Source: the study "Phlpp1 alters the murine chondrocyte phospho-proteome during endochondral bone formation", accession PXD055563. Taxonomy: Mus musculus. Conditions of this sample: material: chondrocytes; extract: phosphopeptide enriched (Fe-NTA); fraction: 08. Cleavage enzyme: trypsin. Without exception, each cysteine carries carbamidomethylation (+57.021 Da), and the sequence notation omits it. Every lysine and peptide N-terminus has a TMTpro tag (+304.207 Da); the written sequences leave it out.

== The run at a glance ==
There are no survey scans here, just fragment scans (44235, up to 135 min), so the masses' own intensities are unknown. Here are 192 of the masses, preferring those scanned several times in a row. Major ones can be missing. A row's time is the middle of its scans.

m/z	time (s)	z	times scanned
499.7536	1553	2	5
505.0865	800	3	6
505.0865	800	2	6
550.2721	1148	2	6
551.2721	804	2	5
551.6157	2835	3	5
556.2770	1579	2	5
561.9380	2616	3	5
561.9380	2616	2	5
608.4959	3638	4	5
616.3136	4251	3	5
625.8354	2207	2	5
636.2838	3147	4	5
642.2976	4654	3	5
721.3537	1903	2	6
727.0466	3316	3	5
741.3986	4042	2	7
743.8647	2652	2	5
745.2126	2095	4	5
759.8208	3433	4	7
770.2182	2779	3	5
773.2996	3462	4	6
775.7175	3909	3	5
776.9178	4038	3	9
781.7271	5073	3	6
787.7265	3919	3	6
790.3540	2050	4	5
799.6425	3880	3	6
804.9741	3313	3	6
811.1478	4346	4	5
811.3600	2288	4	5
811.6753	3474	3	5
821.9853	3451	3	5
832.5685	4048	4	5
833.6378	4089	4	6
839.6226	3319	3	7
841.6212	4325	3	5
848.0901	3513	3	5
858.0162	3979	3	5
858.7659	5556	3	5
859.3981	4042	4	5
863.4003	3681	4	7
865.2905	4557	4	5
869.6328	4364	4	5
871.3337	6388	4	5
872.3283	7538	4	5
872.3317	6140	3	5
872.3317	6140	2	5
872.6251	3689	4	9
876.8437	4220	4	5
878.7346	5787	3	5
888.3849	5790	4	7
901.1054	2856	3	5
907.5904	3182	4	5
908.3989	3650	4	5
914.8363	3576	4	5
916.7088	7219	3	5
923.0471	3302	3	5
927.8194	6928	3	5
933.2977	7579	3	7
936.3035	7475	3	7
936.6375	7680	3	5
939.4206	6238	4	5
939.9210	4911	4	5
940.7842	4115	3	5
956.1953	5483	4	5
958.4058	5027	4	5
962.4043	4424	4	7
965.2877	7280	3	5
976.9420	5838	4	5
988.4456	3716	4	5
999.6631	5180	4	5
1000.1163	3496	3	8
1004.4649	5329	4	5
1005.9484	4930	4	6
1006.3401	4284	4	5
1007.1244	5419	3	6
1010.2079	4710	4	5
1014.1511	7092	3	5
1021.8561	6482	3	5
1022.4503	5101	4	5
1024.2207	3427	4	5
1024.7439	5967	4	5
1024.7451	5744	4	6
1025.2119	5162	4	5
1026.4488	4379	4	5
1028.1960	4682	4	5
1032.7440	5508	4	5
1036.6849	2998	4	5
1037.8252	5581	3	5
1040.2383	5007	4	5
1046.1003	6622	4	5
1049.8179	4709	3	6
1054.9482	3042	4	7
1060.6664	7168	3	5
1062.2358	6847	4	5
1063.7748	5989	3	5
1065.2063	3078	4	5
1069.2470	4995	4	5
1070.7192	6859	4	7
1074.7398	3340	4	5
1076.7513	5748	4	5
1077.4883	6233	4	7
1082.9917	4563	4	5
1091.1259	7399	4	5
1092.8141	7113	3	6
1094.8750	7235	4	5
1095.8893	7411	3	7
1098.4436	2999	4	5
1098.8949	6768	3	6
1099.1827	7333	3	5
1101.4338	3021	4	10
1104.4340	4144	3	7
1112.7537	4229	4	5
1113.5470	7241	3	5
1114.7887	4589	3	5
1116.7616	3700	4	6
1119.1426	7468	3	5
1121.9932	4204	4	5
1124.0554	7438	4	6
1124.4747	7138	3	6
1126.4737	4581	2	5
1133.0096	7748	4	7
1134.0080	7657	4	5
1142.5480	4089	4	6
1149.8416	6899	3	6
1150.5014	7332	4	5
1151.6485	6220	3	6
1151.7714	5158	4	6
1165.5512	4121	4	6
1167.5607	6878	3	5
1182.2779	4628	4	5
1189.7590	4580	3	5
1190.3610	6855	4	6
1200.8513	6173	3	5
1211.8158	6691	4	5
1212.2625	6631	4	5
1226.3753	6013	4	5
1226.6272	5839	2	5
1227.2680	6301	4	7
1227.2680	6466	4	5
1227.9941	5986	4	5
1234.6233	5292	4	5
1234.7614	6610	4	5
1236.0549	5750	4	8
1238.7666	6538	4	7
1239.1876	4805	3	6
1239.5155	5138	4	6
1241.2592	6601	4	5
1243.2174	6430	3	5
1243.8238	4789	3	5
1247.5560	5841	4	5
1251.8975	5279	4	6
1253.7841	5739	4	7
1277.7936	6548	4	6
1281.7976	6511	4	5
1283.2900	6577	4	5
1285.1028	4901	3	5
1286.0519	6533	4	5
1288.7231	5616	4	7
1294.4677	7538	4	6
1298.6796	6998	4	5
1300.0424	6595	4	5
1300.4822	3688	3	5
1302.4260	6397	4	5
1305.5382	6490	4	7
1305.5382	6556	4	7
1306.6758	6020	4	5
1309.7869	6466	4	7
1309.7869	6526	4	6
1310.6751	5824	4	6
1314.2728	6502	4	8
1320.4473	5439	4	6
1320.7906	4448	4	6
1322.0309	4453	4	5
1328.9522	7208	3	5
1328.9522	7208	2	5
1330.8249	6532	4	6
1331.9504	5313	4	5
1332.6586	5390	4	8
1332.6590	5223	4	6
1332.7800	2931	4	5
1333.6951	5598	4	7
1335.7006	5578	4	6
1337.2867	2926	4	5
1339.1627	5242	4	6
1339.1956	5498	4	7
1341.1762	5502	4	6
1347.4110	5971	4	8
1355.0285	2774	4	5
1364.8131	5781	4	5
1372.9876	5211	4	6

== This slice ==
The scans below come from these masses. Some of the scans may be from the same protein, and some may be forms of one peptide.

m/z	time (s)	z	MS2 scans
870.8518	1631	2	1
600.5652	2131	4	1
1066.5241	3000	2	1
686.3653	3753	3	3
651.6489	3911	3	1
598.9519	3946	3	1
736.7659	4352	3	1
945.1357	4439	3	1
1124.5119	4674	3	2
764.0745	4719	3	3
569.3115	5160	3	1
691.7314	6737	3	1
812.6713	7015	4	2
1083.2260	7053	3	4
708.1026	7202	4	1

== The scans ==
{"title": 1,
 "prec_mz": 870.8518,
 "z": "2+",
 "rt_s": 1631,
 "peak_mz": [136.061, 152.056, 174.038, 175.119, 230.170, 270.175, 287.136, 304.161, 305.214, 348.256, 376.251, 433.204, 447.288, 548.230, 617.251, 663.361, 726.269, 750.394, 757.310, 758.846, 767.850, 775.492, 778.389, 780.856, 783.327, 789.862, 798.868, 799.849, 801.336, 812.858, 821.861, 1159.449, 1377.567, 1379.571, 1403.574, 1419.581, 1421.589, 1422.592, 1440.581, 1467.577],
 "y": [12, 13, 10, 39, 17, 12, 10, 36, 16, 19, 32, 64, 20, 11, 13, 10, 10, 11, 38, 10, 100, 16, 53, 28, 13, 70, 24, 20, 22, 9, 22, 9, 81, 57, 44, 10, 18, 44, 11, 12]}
Rank 1: AASEDM(+15.99)TS(+79.97)DEER, 90%; alternatively AASEDM(+15.99)T(+79.97)SDEER, 10%
The peaks do not settle the modification site.
Labelled peaks, taking the likeliest candidate: y1 = 175.119, y2 = 304.161, y3 = 433.204, y4 = 548.230, b1 = 376.251, b2 = 447.288, b4 = 663.361, b5 = 778.389, y2-NH3 = 287.136, y5-H3PO4 = 617.251, a1 = 348.256, a5 = 750.394, p-H3PO4(2+) = 821.861, cleaved tag = 305.214

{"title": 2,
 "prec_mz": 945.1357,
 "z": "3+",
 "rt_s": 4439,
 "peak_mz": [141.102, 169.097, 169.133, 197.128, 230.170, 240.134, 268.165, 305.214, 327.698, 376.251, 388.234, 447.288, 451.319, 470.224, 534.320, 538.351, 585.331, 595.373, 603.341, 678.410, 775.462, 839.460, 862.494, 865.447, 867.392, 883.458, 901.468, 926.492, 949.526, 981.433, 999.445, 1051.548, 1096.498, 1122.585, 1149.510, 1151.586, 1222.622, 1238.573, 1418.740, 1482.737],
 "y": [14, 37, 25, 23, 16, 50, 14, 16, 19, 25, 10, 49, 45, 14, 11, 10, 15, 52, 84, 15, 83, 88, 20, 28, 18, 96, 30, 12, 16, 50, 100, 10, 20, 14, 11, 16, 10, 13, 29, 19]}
Rank 1: AASS(+79.97)PSNPAALPVASDSSPM(+15.99)GSK, 98%
Labelled peaks: y1 = 451.319, y2 = 538.351, y3 = 595.373, y5 = 839.460, y6 = 926.492, y12 = 1482.737, b1 = 376.251, b2 = 447.288, b3 = 534.320, b7 = 999.445, b8 = 1096.498, b10 = 1238.573, y4-CH4SO = 678.410, y5-CH4SO = 775.462, y6-CH4SO = 862.494, y7-CH4SO = 949.526, y9-CH4SO = 1151.586, y10-CH4SO = 1222.622, y12-CH4SO = 1418.740, b4-H3PO4 = 603.341, b6-H2O = 867.392, b7-H3PO4 = 901.468, b7-H2O = 981.433, internal-PA-CO = 141.102, internal-PA = 169.097, internal-PV-CO = 169.133, internal-PV = 197.128, internal-PAA = 240.134, internal-PVA = 268.165, internal-PVASD = 470.224, cleaved tag = 305.214

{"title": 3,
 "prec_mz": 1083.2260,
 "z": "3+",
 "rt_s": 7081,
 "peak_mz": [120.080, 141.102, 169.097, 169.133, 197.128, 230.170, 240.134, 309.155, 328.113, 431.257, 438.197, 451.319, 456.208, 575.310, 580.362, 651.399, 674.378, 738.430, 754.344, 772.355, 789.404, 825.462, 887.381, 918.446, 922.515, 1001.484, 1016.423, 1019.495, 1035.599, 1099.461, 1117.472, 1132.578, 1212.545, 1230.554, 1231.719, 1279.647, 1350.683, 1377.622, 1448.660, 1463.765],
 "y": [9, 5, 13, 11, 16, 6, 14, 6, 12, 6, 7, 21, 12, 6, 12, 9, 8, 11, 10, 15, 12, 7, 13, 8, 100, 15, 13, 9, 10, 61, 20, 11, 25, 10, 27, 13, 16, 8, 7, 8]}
Rank 1: GS(+79.97)GSVDETLFALPAASEPVIPSSAEK, 90%; alternatively GSGS(+79.97)VDETLFALPAASEPVIPSSAEK, 5%
The peaks do not settle the modification site.
Labelled peaks, taking the likeliest candidate: y1 = 451.319, y2 = 580.362, y3 = 651.399, y4 = 738.430, y5 = 825.462, y6 = 922.515, y7 = 1035.599, y9 = 1231.719, b5 = 772.355, b6 = 887.381, b7 = 1016.423, b8 = 1117.472, b9 = 1230.554, b10 = 1377.622, b11 = 1448.660, b2-H3PO4 = 431.257, b4-H3PO4 = 575.310, b5-H3PO4 = 674.378, b5-H2O = 754.344, b6-H3PO4 = 789.404, b7-H3PO4 = 918.446, b8-H3PO4 = 1019.495, b8-H2O = 1099.461, b9-H3PO4 = 1132.578, b9-H2O = 1212.545, b10-H3PO4 = 1279.647, b11-H3PO4 = 1350.683, b12-H3PO4 = 1463.765, internal-PA-CO = 141.102, internal-PA = 169.097, internal-PV-CO = 169.133, internal-PV = 197.128, internal-PAA = 240.134, internal-PAASE = 456.208, imm(F) = 120.080

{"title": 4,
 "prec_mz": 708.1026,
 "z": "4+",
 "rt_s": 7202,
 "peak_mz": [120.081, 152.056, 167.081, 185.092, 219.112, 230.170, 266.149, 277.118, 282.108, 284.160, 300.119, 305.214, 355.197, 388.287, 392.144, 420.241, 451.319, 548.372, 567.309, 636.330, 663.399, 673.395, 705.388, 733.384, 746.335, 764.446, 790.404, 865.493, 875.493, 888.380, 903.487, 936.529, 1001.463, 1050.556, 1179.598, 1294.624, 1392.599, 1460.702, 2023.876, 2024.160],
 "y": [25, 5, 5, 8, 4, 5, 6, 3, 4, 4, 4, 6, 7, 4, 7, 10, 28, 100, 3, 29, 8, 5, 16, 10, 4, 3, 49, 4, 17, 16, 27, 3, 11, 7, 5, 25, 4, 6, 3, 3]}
Rank 1: DFS(+79.97)PGLFEDPSVAFATTDPK, 99%
Labelled peaks: y1 = 451.319, y2 = 548.372, y3 = 663.399, y4 = 764.446, y5 = 865.493, y6 = 936.529, b1 = 420.241, b2 = 567.309, b5 = 888.380, b6 = 1001.463, b9 = 1392.599, b3-H3PO4 = 636.330, b4-H3PO4 = 733.384, b5-H3PO4 = 790.404, b6-H3PO4 = 903.487, b7-H3PO4 = 1050.556, b8-H3PO4 = 1179.598, b9-H3PO4 = 1294.624, internal-PS-H2O = 167.081, internal-PS = 185.092, internal-AF = 219.112, internal-PSV-H2O = 266.149, internal-FE = 277.118, internal-DPS-H2O = 282.108, internal-PSV = 284.160, internal-DPS = 300.119, internal-PSVA = 355.197, internal-FED = 392.144, imm(F) = 120.081, cleaved tag = 305.214

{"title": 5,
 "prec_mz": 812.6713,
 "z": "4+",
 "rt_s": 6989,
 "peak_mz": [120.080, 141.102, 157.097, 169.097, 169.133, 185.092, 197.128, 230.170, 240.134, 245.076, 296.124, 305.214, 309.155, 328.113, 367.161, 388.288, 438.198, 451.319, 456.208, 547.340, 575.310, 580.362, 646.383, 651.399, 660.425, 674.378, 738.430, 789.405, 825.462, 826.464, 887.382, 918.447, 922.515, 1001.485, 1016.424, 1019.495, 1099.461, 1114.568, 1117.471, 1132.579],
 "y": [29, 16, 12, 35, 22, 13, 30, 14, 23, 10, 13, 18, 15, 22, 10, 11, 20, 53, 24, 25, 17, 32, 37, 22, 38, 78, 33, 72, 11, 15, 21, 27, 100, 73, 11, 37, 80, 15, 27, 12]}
Same neutral mass as scan 3, at another charge, but 2 min earlier. A modification may sit on another residue here, which would move the fragments between the two sites. The peaks in common include scan 3's b7, b8, y1, y2, y3, y4, y5 and y6.
Rank 1: GSGS(+79.97)VDETLFALPAASEPVIPSSAEK, 60%; alternatively GS(+79.97)GSVDETLFALPAASEPVIPSSAEK, 30%
The peaks do not settle the modification site.
Labelled peaks, taking the likeliest candidate: y1 = 451.319, y2 = 580.362, y3 = 651.399, y4 = 738.430, y5 = 825.462, y6 = 922.515, b6 = 887.382, b7 = 1016.424, b8 = 1117.471, b4-H3PO4 = 575.310, b5-H3PO4 = 674.378, b6-H3PO4 = 789.405, b7-H3PO4 = 918.447, b8-H3PO4 = 1019.495, b8-H2O = 1099.461, b9-H3PO4 = 1132.579, internal-PA-CO = 141.102, internal-PS-CO = 157.097, internal-PA = 169.097, internal-PV-CO = 169.133, internal-PS = 185.092, internal-PV = 197.128, internal-PAA = 240.134, internal-DE = 245.076, internal-PAASE = 456.208, imm(F) = 120.080, cleaved tag = 305.214

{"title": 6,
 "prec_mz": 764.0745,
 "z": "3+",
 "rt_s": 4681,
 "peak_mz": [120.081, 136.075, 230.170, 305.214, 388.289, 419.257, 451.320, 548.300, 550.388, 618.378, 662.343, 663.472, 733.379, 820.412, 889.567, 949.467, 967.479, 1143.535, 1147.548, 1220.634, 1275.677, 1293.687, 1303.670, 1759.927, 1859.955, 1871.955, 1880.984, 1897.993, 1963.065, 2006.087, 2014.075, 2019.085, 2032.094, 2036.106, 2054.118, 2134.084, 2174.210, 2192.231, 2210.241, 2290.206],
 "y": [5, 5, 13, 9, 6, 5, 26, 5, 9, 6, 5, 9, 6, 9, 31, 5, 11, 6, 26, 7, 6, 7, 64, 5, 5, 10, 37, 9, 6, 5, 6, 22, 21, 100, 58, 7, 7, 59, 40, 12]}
Rank 1: NENASFPRT(+79.97)PELVK, 99%
Labelled peaks: y1 = 451.320, y2 = 550.388, y3 = 663.472, y5 = 889.567, y13 = 1871.955, b1 = 419.257, b2 = 548.300, b3 = 662.343, b4 = 733.379, b5 = 820.412, b6 = 967.479, b8 = 1220.634, b6-H2O = 949.467, b9-H3PO4 = 1303.670, p = 2290.206, imm(F) = 120.081, cleaved tag = 305.214

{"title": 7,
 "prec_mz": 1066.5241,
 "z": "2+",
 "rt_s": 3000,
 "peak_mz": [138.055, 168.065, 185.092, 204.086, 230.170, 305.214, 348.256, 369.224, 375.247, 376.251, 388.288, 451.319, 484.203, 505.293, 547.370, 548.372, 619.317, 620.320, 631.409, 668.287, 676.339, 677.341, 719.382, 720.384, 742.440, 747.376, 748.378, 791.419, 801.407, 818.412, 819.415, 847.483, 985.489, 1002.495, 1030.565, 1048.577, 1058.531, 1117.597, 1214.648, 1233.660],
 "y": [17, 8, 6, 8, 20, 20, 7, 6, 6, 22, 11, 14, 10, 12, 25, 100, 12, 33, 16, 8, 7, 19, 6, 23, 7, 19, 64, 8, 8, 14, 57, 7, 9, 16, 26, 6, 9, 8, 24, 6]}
Rank 1: AEDGAAPSPSSET(+79.97)PK, 90%
Labelled peaks: y1 = 451.319, y2 = 548.372, b1 = 376.251, b2 = 505.293, b3 = 620.320, b4 = 677.341, b5 = 748.378, b6 = 819.415, y3-H3PO4 = 631.409, y5-H3PO4 = 847.483, b6-H2O = 801.407, b8-H2O = 985.489, a1 = 348.256, a5 = 720.384, a6 = 791.419, internal-PS = 185.092, cleaved tag = 305.214

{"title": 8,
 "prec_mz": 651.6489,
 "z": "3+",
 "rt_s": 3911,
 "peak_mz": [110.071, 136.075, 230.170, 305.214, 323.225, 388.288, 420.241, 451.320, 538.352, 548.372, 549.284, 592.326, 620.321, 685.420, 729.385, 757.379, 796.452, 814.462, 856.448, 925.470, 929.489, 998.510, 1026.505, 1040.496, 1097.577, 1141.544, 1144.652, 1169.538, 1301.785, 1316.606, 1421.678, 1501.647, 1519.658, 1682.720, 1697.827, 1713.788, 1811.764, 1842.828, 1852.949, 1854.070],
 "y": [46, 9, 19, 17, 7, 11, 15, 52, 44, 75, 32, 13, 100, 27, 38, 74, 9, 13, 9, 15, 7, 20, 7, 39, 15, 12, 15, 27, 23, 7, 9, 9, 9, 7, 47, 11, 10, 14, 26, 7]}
Rank 1: DEAHVS(+79.97)DEFSK isolated at M+1, 99%
Labelled peaks: y1 = 451.320, y2 = 538.352, y3 = 685.420, y4 = 814.462, y5 = 929.489, b1 = 420.241, b2 = 549.284, b3 = 620.321, b4 = 757.379, b5 = 856.448, y4-H2O = 796.452, y6-H3PO4 = 998.510, y7-H3PO4 = 1097.577, b6-H3PO4 = 925.470, b7-H3PO4 = 1040.496, b8-H3PO4 = 1169.538, b9-H3PO4 = 1316.606, a3 = 592.326, a4 = 729.385, imm(H) = 110.071, cleaved tag = 305.214

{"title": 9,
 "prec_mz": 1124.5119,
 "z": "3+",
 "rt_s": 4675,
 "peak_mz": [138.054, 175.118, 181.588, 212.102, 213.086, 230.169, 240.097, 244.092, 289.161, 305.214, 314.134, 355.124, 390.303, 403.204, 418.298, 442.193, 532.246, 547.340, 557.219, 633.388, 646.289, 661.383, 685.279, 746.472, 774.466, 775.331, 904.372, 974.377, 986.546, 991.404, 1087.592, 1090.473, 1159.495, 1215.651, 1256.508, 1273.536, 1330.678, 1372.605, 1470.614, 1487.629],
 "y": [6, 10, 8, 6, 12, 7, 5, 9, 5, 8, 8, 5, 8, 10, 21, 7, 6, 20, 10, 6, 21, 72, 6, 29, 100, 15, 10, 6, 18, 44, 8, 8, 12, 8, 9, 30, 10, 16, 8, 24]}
Rank 1: LENLPDTQDQQTVDVNS(+79.97)VSEENENNR, 99%
Labelled peaks: y1 = 175.118, y2 = 289.161, y3 = 403.204, y4 = 532.246, y5 = 646.289, y6 = 775.331, y7 = 904.372, y8 = 991.404, y9 = 1090.473, b1 = 418.298, b2 = 547.340, b3 = 661.383, b4 = 774.466, b6 = 986.546, b7 = 1087.592, b8 = 1215.651, b9 = 1330.678, y8-NH3 = 974.377, y10-H3PO4 = 1159.495, y11-H3PO4 = 1273.536, y12-H3PO4 = 1372.605, y13-H3PO4 = 1487.629, a1 = 390.303, a3 = 633.388, a4 = 746.472, internal-PD = 213.086, internal-EN = 244.092, internal-PDT = 314.134, internal-PDTQ = 442.193, internal-PDTQD = 557.219, internal-PDTQDQ = 685.279, cleaved tag = 305.214

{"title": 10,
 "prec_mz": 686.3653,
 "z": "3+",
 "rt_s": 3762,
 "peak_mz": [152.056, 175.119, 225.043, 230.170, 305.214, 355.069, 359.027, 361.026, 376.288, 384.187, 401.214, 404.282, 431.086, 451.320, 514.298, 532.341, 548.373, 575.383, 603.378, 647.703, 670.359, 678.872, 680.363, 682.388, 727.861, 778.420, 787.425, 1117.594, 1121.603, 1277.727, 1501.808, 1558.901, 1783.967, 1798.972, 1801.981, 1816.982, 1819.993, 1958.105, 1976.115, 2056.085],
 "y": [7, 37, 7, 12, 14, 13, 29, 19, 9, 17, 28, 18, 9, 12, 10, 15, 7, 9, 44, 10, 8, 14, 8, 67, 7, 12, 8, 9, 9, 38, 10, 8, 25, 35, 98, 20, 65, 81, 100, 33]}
Rank 1: VAGAPPGTPRS(+79.97)PALPER, 80%; alternatively VAGAPPGT(+79.97)PRSPALPER, 5%
The peaks do not settle the modification site.
Labelled peaks, taking the likeliest candidate: y1 = 175.119, y3 = 401.214, y4 = 514.298, y6 = 682.388, y13(2+) = 727.861, b1 = 404.282, b3 = 532.341, b4 = 603.378, y3-NH3 = 384.187, y13-H3PO4(2+) = 678.872, y16-H3PO4(2+) = 778.420, b11-H3PO4 = 1277.727, b14-H3PO4 = 1558.901, a1 = 376.288, a4 = 575.383, p-H2O(3+) = 680.363, cleaved tag = 305.214

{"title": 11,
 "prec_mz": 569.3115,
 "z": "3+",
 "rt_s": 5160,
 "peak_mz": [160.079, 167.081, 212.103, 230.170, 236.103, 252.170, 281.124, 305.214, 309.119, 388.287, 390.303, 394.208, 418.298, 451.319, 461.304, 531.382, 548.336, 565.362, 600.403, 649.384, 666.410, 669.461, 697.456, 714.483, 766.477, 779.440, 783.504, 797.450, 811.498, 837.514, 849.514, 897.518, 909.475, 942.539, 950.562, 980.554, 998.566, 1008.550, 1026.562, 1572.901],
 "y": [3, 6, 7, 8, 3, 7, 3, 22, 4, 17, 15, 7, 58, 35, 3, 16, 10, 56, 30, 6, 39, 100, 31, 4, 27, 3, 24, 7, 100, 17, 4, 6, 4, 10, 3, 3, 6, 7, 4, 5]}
Rank 1: ILS(+79.97)PNMTNK, 99%
Labelled peaks: y1 = 451.319, y2 = 565.362, y3 = 666.410, y4 = 797.450, y6 = 1008.550, b1 = 418.298, b2 = 531.382, b5 = 909.475, y2-NH3 = 548.336, y3-NH3 = 649.384, y4-H2O = 779.440, b3-H3PO4 = 600.403, b4-H3PO4 = 697.456, b5-H3PO4 = 811.498, b6-H3PO4 = 942.539, a1 = 390.303, internal-PN = 212.103, cleaved tag = 305.214

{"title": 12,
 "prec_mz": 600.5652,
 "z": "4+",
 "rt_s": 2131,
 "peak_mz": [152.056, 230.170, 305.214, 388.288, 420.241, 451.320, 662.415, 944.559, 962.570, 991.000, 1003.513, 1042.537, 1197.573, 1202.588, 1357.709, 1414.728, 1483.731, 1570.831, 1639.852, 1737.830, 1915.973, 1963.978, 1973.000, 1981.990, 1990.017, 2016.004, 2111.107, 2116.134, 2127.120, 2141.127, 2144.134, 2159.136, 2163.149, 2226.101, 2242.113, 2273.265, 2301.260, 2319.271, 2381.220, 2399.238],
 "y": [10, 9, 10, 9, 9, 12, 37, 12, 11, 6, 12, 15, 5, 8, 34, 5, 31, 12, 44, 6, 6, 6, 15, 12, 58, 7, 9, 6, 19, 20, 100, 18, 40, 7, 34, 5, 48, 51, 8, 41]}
Rank 1: DSSSEKDGRS(+79.97)PNK, 99%
Labelled peaks: y1 = 451.320, y3 = 662.415, y6 = 1042.537, b1 = 420.241, b7 = 1357.709, b8 = 1414.728, b9 = 1570.831, b10 = 1737.830, y6-H3PO4 = 944.559, b10-H3PO4 = 1639.852, p = 2399.238, cleaved tag = 305.214

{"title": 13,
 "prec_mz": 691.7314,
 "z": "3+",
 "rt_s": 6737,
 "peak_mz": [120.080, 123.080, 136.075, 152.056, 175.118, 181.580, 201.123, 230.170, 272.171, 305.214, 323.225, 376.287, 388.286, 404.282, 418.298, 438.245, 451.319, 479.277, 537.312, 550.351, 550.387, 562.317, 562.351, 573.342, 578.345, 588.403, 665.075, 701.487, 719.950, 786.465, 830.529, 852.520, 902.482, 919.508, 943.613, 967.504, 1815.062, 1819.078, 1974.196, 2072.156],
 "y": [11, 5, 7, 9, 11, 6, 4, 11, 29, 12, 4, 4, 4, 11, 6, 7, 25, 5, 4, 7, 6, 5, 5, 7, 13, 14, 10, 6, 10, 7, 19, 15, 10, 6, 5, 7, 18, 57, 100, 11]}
Rank 1: VLALEILPERVPS(+79.97)PR, 99%
Labelled peaks: y1 = 175.118, y2 = 272.171, b1 = 404.282, b3 = 588.403, b4 = 701.487, b5 = 830.529, b6 = 943.613, b10(2+) = 719.950, y4-H3PO4 = 438.245, y5-H3PO4 = 537.312, y8-H3PO4 = 919.508, y10-H3PO4(2+) = 573.342, y14-H3PO4(2+) = 786.465, b13-H3PO4(2+) = 852.520, a1 = 376.287, cleaved tag = 305.214

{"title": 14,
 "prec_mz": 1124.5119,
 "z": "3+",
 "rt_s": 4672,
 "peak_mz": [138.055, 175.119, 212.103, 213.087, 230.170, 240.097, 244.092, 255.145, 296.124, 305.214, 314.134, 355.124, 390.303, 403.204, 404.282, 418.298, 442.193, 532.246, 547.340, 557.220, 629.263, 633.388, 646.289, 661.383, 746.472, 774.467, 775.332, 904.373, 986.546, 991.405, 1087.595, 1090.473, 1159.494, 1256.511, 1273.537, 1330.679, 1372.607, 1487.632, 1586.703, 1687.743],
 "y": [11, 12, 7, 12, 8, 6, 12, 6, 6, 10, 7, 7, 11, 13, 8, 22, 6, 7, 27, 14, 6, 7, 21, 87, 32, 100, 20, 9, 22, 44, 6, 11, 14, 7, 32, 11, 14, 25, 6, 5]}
The same precursor as scan 9 and at about the same time. Recurring here: that scan's y1, y3, y4, y5, y6, y7, y8 and y9.
Rank 1: LENLPDTQDQQTVDVNS(+79.97)VSEENENNR, 99%
Labelled peaks: y1 = 175.119, y3 = 403.204, y4 = 532.246, y5 = 646.289, y6 = 775.332, y7 = 904.373, y8 = 991.405, y9 = 1090.473, b1 = 418.298, b2 = 547.340, b3 = 661.383, b4 = 774.467, b6 = 986.546, b7 = 1087.595, b9 = 1330.679, y5-NH3 = 629.263, y10-H3PO4 = 1159.494, y11-H3PO4 = 1273.537, y12-H3PO4 = 1372.607, y13-H3PO4 = 1487.632, y14-H3PO4 = 1586.703, y15-H3PO4 = 1687.743, a1 = 390.303, a3 = 633.388, a4 = 746.472, internal-PD = 213.087, internal-EN = 244.092, internal-PDT-H2O = 296.124, internal-PDT = 314.134, internal-PDTQ = 442.193, internal-PDTQD = 557.220, cleaved tag = 305.214

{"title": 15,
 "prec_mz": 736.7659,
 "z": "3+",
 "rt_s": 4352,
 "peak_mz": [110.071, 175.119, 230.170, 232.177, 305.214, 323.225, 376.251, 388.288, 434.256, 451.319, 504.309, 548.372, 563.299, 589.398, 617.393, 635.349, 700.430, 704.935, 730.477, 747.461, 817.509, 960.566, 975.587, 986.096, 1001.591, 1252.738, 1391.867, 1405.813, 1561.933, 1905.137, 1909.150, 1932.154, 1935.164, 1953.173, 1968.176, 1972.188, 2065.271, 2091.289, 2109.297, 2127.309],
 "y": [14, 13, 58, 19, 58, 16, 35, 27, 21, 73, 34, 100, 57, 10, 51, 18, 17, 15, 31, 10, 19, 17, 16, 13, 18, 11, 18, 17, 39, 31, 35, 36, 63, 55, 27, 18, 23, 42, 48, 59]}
Rank 1: AQIITEKTS(+79.97)PK, 90%; alternatively AQIITEKT(+79.97)SPK, 10%
The peaks do not settle the modification site.
Labelled peaks, taking the likeliest candidate: y1 = 451.319, y2 = 548.372, b1 = 376.251, b2 = 504.309, b3 = 617.393, b4 = 730.477, b6 = 960.566, b8(2+) = 747.461, a3 = 589.398, cleaved tag = 305.214

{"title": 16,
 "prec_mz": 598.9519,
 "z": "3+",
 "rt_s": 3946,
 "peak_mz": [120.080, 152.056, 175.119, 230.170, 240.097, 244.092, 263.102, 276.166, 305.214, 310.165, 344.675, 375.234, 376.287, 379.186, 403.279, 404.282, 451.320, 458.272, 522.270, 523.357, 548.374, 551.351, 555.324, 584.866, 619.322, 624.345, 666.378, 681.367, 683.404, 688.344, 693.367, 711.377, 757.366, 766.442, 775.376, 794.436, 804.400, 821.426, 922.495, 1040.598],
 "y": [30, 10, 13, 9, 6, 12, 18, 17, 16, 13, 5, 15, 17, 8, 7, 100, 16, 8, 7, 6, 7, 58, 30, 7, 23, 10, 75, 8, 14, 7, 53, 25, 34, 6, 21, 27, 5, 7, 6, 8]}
Rank 1: VFDQQSS(+79.97)PM(+15.99)VTR, 98%
Labelled peaks: y1 = 175.119, y2 = 276.166, y3 = 375.234, y4 = 522.270, y5 = 619.322, y5(2+) = 310.165, b1 = 404.282, b2 = 551.351, b3 = 666.378, b4 = 794.436, b5 = 922.495, y4-CH4SO = 458.272, y5-CH4SO = 555.324, y6-H3PO4 = 688.344, y6-H3PO4(2+) = 344.675, y7-H3PO4 = 775.376, a1 = 376.287, a2 = 523.357, a4 = 766.442, internal-DQ = 244.092, internal-FD = 263.102, imm(F) = 120.080, cleaved tag = 305.214

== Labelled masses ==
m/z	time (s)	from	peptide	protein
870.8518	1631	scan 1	AASEDM(+15.99)TS(+79.97)DEER (site uncertain)	Cic
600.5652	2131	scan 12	DSSSEKDGRS(+79.97)PNK	Cic
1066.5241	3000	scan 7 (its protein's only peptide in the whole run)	AEDGAAPSPSSET(+79.97)PK	Marcks (rests on one peptide)
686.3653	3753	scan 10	VAGAPPGTPRS(+79.97)PALPER (site uncertain)	Rai1
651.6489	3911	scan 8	DEAHVS(+79.97)DEFSK isolated at M+1	Rtn4
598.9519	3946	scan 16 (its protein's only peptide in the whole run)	VFDQQSS(+79.97)PM(+15.99)VTR	Inppl1 (rests on one peptide)
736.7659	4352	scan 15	AQIITEKTS(+79.97)PK (site uncertain)	Rtn4
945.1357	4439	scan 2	AASS(+79.97)PSNPAALPVASDSSPM(+15.99)GSK	Rai1
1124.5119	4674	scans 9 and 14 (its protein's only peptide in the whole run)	LENLPDTQDQQTVDVNS(+79.97)VSEENENNR	Slk (rests on one peptide)
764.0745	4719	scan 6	NENASFPRT(+79.97)PELVK	Rtn4
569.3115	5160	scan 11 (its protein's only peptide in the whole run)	ILS(+79.97)PNMTNK	Tacc3 (rests on one peptide)
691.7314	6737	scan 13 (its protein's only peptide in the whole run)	VLALEILPERVPS(+79.97)PR	Spin4 (rests on one peptide)
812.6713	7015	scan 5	GSGS(+79.97)VDETLFALPAASEPVIPSSAEK (site uncertain)	Rtn4
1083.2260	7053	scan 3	GS(+79.97)GSVDETLFALPAASEPVIPSSAEK (site uncertain)	Rtn4
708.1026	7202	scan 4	DFS(+79.97)PGLFEDPSVAFATTDPK	Rai1

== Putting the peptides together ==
- Scans 1 and 12: 2 peptides of Protein capicua homolog (Cic, Q924A2). These scans cover residues 1089-1101 and 1336-1347 of its 2510 residues.
- Scans 2, 4 and 10: 3 peptides of Retinoic acid-induced protein 1 (Rai1, Q61818). These scans cover residues 664-683, 1088-1110 and 1322-1338 of its 1889 residues.
- Scans 3, 5, 6, 8 and 15: 4 peptides of Reticulon-4 (Rtn4, Q99P72). These scans cover residues 164-189, 422-435, 481-491 and 900-910 of its 1162 residues.